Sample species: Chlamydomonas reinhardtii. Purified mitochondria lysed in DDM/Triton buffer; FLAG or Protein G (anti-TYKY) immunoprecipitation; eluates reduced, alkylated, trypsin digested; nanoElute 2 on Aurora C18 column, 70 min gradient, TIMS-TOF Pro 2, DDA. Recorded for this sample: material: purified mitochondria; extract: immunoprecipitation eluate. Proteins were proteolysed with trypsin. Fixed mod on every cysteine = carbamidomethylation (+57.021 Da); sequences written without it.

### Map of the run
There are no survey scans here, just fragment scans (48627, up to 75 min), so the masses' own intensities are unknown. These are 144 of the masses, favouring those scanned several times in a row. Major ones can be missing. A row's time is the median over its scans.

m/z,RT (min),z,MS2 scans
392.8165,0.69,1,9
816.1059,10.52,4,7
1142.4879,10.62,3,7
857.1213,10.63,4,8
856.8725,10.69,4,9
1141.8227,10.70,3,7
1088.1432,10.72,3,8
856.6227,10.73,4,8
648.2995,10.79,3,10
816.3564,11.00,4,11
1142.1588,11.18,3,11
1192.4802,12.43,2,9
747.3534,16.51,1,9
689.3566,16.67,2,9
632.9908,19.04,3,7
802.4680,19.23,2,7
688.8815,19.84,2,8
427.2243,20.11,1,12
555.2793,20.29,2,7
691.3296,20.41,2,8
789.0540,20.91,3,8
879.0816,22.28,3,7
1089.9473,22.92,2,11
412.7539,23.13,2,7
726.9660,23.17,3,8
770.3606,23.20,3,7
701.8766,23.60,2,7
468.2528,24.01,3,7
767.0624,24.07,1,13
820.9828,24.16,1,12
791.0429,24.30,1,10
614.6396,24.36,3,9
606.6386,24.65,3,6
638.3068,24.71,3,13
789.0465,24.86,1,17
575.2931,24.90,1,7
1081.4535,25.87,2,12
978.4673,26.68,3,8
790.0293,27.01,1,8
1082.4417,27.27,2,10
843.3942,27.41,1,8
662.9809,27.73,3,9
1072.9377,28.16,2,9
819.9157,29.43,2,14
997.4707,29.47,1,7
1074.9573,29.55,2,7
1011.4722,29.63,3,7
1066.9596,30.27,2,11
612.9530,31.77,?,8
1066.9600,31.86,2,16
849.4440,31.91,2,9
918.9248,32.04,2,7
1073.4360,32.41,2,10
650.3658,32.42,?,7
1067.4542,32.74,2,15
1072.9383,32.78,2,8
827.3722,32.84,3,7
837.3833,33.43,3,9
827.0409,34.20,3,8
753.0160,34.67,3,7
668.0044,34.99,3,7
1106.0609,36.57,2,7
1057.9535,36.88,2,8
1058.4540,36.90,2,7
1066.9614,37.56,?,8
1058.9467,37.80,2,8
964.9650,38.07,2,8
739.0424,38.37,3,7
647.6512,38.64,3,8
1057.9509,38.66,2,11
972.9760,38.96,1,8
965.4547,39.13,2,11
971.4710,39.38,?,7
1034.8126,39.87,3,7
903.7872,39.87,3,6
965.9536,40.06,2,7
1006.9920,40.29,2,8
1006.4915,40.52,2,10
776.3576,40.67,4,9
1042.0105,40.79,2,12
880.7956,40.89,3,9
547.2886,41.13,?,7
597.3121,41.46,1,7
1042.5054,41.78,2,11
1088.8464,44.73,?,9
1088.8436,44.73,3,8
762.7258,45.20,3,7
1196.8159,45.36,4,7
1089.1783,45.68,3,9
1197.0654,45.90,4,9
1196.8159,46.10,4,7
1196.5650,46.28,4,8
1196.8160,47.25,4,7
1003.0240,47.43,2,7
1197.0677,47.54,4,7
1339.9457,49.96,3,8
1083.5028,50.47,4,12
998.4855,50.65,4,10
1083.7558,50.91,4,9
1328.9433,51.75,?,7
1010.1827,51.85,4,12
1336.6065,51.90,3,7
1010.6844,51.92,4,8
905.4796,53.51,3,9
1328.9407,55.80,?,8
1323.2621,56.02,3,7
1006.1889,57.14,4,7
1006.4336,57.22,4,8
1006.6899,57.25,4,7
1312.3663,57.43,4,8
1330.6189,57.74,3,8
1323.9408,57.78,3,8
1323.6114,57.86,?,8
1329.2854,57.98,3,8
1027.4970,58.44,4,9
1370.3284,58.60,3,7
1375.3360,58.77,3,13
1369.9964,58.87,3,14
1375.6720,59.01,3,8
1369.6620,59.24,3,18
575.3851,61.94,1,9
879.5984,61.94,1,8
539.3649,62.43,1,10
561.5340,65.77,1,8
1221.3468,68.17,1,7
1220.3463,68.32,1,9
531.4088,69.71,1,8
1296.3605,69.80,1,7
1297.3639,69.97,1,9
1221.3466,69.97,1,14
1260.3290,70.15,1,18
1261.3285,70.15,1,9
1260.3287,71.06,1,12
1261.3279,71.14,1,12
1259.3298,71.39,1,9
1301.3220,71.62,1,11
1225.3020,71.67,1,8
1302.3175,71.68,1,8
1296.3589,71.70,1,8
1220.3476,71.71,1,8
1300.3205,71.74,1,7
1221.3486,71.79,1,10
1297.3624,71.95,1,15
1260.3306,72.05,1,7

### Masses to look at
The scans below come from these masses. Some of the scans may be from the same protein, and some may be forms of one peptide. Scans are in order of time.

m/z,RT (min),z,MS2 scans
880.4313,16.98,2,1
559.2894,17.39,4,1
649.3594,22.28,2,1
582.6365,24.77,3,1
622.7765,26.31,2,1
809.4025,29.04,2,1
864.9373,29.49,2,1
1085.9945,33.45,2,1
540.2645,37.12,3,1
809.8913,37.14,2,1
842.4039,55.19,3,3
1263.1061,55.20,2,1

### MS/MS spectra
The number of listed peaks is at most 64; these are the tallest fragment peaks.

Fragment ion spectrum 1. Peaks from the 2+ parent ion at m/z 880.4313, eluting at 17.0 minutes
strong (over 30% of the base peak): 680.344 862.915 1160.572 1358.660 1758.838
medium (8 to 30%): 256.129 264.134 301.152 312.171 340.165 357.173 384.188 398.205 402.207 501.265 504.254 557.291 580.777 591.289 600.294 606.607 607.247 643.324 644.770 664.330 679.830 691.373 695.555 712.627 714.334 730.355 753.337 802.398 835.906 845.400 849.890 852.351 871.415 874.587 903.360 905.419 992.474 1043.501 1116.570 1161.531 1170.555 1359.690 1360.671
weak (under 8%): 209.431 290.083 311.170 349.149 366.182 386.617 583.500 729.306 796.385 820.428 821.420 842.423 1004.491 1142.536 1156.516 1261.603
Best match: AAGTTPTPAGDESATGLSR (probable)
From: Nudix hydrolase domain-containing protein (CHLRE_08g373550v5, A0A2K3DHJ1)
Peaks accounted for:
m/z 691.373: y7
m/z 820.428: y8
m/z 992.474: y10
m/z 1160.572: y12
m/z 580.777: y12^2
m/z 1261.603: y13
m/z 1358.660: y14
m/z 679.830: y14^2
m/z 730.355: y15^2
m/z 301.152: b4
m/z 600.294: b7
m/z 1156.516: b13
m/z 802.398: y8-H2O
m/z 1142.536: y12-H2O
m/z 835.906: y18-H2O^2
m/z 384.188: b5-H2O
m/z 871.415: prec-H2O^2

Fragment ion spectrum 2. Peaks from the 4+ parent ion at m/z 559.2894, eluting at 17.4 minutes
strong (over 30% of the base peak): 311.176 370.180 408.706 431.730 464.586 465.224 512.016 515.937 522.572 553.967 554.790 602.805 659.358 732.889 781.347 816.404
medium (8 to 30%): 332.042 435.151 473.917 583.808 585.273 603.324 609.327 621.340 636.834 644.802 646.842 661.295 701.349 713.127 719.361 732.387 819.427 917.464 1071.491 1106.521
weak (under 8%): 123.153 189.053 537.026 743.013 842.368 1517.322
Best match: VIRHDPEQTAGITPETAEAAK (probable)
From: Uncharacterized protein (CHLRE_10g418450v5, A0A2K3D902)
Peaks accounted for:
m/z 719.361: y7
m/z 816.404: y8
m/z 408.706: y8^2
m/z 917.464: y9
m/z 621.340: b5
m/z 311.176: b5^2
m/z 602.805: b11^2
m/z 659.358: b12^2
m/z 701.349: y7-H2O
m/z 554.790: prec-H2O^4

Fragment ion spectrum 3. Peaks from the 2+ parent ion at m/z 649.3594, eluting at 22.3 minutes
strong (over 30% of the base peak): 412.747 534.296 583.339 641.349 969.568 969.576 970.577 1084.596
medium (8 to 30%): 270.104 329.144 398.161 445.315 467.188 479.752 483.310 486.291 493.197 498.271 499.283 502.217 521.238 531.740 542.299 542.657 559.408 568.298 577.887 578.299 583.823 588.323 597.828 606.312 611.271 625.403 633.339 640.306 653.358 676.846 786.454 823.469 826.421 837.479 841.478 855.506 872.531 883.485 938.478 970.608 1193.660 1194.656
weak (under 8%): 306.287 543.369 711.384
Best match: NVDPNAELKGLK (probable)
From: Hyaluronan/mRNA-binding protein domain-containing protein (CHLRE_09g393358v5, A8J087)
Peaks accounted for:
m/z 445.315: y4
m/z 872.531: y8
m/z 969.576: y9
m/z 1084.596: y10
m/z 329.144: b3
m/z 611.271: b6
m/z 855.506: y8-NH3
m/z 534.296: y10-NH3^2
m/z 583.339: y11-H2O^2
m/z 583.823: y11-NH3^2
m/z 653.358: internal PNAELK
m/z 970.577: y9 M+1

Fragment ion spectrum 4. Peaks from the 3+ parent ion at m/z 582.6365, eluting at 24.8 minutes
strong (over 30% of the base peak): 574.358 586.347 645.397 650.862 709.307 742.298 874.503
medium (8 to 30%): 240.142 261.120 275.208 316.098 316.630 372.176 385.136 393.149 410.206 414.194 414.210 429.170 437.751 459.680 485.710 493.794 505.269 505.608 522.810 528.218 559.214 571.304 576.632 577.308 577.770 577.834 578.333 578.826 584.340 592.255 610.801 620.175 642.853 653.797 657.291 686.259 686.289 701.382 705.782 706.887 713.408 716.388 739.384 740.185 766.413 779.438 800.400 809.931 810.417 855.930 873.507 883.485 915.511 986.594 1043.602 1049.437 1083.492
Best match: QSTEEQGLDLAAVEKK (secure)
From: Hyaluronan/mRNA-binding protein domain-containing protein (CHLRE_09g393358v5, A8J087)
Peaks accounted for:
m/z 275.208: y2
m/z 574.358: y5
m/z 645.397: y6
m/z 873.507: y8
m/z 986.594: y9
m/z 493.794: y9^2
m/z 1043.602: y10
m/z 586.347: y11^2
m/z 650.862: y12^2
m/z 800.400: b15^2
m/z 577.834: y11-NH3^2
m/z 429.170: b4-NH3
m/z 686.259: b6-NH3
m/z 742.298: b7-H2O
m/z 1083.492: b10-H2O
m/z 576.632: prec-H2O^3
m/z 578.333: y11-NH3^2 M+1

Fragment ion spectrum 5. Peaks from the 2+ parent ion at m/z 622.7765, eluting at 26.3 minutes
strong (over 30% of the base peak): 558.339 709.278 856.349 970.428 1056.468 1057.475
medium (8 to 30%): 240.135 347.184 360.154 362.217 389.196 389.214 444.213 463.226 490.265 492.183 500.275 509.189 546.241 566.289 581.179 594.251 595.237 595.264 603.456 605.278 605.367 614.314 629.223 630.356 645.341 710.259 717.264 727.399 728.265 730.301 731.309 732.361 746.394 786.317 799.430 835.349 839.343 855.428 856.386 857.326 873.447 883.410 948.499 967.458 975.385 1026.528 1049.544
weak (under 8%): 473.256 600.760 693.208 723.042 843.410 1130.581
Best match: STSLFDNDMSK (probable)
From: Uncharacterized protein (CHLRE_10g418450v5, A0A2K3D902)
Peaks accounted for:
m/z 594.251: y5
m/z 709.278: y6
m/z 856.349: y7
m/z 1056.468: y9
m/z 389.196: b4

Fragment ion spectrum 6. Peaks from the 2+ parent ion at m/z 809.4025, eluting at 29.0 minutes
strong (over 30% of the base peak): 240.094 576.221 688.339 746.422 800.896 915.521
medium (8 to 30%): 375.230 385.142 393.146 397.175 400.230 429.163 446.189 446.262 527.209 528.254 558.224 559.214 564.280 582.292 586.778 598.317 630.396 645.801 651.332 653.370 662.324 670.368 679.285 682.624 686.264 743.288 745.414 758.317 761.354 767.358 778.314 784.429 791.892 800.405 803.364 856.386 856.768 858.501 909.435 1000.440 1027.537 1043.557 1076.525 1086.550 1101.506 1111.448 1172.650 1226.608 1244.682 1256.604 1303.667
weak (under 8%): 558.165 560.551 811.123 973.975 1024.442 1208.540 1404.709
Compared with scan 4, this peptide measures about 128.10 Da lighter. Moved by the same mass: scan 4's y5 to 446.262 (y4 here), y8 to 745.414 (y7 here), y9 to 858.501 (y8 here), y10 to 915.521 (y9 here).
Best match: QSTEEQGLDLAAVEK (secure)
From: Hyaluronan/mRNA-binding protein domain-containing protein (CHLRE_09g393358v5, A8J087)
Peaks accounted for:
m/z 375.230: y3
m/z 446.262: y4
m/z 745.414: y7
m/z 858.501: y8
m/z 915.521: y9
m/z 1043.557: y10
m/z 651.332: y12^2
m/z 446.189: b4
m/z 1101.506: b10
m/z 429.163: b4-NH3
m/z 686.264: b6-NH3
m/z 743.288: b7-NH3
m/z 800.405: prec-H2O^2
m/z 800.896: prec-NH3^2

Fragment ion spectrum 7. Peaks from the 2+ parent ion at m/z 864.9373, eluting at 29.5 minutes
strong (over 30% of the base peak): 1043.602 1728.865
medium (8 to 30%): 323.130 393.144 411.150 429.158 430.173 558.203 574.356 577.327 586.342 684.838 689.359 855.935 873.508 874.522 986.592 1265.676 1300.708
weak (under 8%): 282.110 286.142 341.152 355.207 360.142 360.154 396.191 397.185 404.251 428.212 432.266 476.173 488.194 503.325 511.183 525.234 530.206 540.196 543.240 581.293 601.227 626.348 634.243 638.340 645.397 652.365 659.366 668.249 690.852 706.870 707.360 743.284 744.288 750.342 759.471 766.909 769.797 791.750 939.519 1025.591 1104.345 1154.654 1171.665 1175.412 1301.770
Relative to scan 4, the neutral mass is about 17.03 Da lighter. The peaks in common include that scan's y5, y6, y8, y9, y10 and y11^2.
Best match: (pyro)-QSTEEQGLDLAAVEKK (secure)
From: Hyaluronan/mRNA-binding protein domain-containing protein (CHLRE_09g393358v5, A8J087)
Peaks accounted for:
m/z 404.251: y3
m/z 503.325: y4
m/z 574.356: y5
m/z 645.397: y6
m/z 873.508: y8
m/z 986.592: y9
m/z 1043.602: y10
m/z 1171.665: y11
m/z 586.342: y11^2
m/z 1300.708: y12
m/z 429.158: b4
m/z 558.203: b5
m/z 743.284: b7
m/z 1025.591: y10-H2O
m/z 1154.654: y11-NH3
m/z 577.327: y11-H2O^2
m/z 706.870: y13-NH3^2
m/z 282.110: b3-H2O
m/z 411.150: b4-H2O
m/z 540.196: b5-H2O
m/z 668.249: b6-H2O
m/z 530.206: a5
m/z 855.935: prec-H2O^2
m/z 1728.865: prec
m/z 286.142: internal GLD
m/z 360.142: internal TEE
m/z 428.212: internal EQGL

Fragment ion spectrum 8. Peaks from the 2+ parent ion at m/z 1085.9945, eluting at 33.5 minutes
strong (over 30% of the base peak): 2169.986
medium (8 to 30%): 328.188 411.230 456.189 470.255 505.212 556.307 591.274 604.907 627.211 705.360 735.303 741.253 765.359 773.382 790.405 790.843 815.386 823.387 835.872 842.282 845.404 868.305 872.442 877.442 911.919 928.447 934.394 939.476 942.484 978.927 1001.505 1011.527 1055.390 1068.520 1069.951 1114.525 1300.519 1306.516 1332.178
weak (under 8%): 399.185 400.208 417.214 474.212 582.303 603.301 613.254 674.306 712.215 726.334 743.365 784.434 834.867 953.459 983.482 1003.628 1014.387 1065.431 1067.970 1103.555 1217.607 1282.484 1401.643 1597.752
Best match: VVSMSSPLAESAGLTNCCCK (probable)
From: Nudix hydrolase domain-containing protein (CHLRE_08g373550v5, A0A2K3DHJ1)
Peaks accounted for:
m/z 627.211: y4
m/z 741.253: y5
m/z 842.282: y6
m/z 790.843: y14^2
m/z 417.214: b4
m/z 591.274: b6
m/z 872.442: b9
m/z 1001.505: b10
m/z 1065.431: y9-H2O
m/z 1282.484: y11-NH3
m/z 934.394: y17-H2O^2
m/z 983.482: b10-H2O

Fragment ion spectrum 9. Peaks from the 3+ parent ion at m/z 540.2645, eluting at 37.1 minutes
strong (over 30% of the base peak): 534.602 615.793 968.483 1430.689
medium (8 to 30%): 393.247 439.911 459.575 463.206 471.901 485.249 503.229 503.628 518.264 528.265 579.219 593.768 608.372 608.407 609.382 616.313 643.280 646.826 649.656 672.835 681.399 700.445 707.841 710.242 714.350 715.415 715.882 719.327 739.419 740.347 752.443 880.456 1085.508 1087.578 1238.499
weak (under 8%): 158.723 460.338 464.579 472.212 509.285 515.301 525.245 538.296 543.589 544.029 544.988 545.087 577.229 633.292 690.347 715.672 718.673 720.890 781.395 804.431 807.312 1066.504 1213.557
Best match: STSLFDNDMSKFVK (probable)
From: Uncharacterized protein (CHLRE_10g418450v5, A0A2K3D902)
Peaks accounted for:
m/z 393.247: y3
m/z 608.372: y5
m/z 739.419: y6
m/z 968.483: y8
m/z 615.793: y10^2
m/z 1430.689: y12
m/z 1213.557: y10-NH3
m/z 518.264: b5-H2O
m/z 633.292: b6-H2O

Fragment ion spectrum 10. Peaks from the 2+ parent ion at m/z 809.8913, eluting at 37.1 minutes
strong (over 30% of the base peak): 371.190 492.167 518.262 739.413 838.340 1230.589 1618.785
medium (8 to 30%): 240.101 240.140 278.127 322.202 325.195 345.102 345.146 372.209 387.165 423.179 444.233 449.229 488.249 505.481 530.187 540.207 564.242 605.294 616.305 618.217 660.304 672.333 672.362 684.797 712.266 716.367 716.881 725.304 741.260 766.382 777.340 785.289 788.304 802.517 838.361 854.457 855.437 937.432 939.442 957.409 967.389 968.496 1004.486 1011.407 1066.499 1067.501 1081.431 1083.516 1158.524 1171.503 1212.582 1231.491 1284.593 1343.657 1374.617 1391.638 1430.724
Against scan 5, this peptide measures about 374.23 Da heavier. Moved by the same mass: that scan's y5 to 968.496 (y8 here), y6 to 1083.516 (y9 here), y7 to 1230.589 (y10 here), y9 to 1430.724 (y12 here).
Best match: STSLFDNDMSKFVK (secure)
From: Uncharacterized protein (CHLRE_10g418450v5, A0A2K3D902)
Peaks accounted for:
m/z 739.413: y6
m/z 854.457: y7
m/z 968.496: y8
m/z 1083.516: y9
m/z 1230.589: y10
m/z 1343.657: y11
m/z 672.333: y11^2
m/z 1430.724: y12
m/z 766.382: y13^2
m/z 1011.407: b9
m/z 1066.499: y9-NH3
m/z 1212.582: y10-H2O
m/z 371.190: b4-H2O
m/z 518.262: b5-H2O
m/z 1081.431: b10-NH3
m/z 1618.785: prec
m/z 1067.501: y9-NH3 M+1

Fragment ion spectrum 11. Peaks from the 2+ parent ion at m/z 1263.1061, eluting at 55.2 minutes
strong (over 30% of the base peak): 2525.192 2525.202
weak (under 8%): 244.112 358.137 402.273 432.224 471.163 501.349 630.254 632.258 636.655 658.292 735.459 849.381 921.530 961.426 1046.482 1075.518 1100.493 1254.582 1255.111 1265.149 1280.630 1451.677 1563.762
Best match: (ac)-MDQNVFALLGDDENADPHVLAAK (probable)
From: Hyaluronan/mRNA-binding protein domain-containing protein (CHLRE_09g393358v5, A8J087)
Peaks accounted for:
m/z 402.273: y4
m/z 501.349: y5
m/z 735.459: y7
m/z 921.530: y9
m/z 1451.677: y14
m/z 630.254: b5
m/z 961.426: b8
m/z 1254.582: prec-NH3^2
m/z 2525.202: prec

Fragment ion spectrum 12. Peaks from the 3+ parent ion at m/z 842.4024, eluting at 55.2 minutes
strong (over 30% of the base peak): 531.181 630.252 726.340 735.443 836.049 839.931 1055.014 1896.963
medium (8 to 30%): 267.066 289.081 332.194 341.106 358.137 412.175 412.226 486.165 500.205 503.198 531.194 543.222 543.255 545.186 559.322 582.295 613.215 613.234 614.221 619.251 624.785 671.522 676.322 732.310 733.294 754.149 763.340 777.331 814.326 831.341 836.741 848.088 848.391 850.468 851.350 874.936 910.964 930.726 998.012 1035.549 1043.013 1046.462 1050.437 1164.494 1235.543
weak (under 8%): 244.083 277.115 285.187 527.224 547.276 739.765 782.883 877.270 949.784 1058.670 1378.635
Best match: (ac)-MDQNVFALLGDDENADPHVLAAK (probable)
From: Hyaluronan/mRNA-binding protein domain-containing protein (CHLRE_09g393358v5, A8J087)
Peaks accounted for:
m/z 735.443: y7
m/z 850.468: y8
m/z 1035.549: y10
m/z 726.340: y14^2
m/z 782.883: y15^2
m/z 874.936: y17^2
m/z 998.012: y19^2
m/z 1055.014: y20^2
m/z 289.081: b2
m/z 531.181: b4
m/z 630.252: b5
m/z 777.331: b6
m/z 613.234: b5-NH3
m/z 831.341: b7-NH3
m/z 836.741: prec-NH3^3
m/z 332.194: internal FAL

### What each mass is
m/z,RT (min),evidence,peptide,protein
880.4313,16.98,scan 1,AAGTTPTPAGDESATGLSR,Nudix hydrolase domain-containing protein (A0A2K3DHJ1)
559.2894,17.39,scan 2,VIRHDPEQTAGITPETAEAAK,Uncharacterized protein (A0A2K3D902)
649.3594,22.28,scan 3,NVDPNAELKGLK,Hyaluronan/mRNA-binding protein domain-containing protein (A8J087)
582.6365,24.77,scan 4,QSTEEQGLDLAAVEKK,Hyaluronan/mRNA-binding protein domain-containing protein (A8J087)
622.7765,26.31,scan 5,STSLFDNDMSK,Uncharacterized protein (A0A2K3D902)
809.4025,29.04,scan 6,QSTEEQGLDLAAVEK,Hyaluronan/mRNA-binding protein domain-containing protein (A8J087)
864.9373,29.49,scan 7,(pyro)-QSTEEQGLDLAAVEKK,Hyaluronan/mRNA-binding protein domain-containing protein (A8J087)
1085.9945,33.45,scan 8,VVSMSSPLAESAGLTNCCCK,Nudix hydrolase domain-containing protein (A0A2K3DHJ1)
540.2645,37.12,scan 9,STSLFDNDMSKFVK,Uncharacterized protein (A0A2K3D902)
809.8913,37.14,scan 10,STSLFDNDMSKFVK,Uncharacterized protein (A0A2K3D902)
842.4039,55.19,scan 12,(ac)-MDQNVFALLGDDENADPHVLAAK,Hyaluronan/mRNA-binding protein domain-containing protein (A8J087)
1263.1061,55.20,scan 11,(ac)-MDQNVFALLGDDENADPHVLAAK,Hyaluronan/mRNA-binding protein domain-containing protein (A8J087)

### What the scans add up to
- Scans 1 and 8: 2 peptides of Nudix hydrolase domain-containing protein (CHLRE_08g373550v5, A0A2K3DHJ1). These scans cover residues 5-23 and 167-186 of its 1041 residues.
- Scans 2, 5, 9 and 10: 3 peptides of Uncharacterized protein (CHLRE_10g418450v5, A0A2K3D902). These scans cover residues 32-52 and 69-82 of its 82 residues.
- Scans 3, 4, 6, 7, 11 and 12: 4 peptides of Hyaluronan/mRNA-binding protein domain-containing protein (CHLRE_09g393358v5, A8J087). These scans cover residues 1-23, 221-232 and 237-252 of its 361 residues.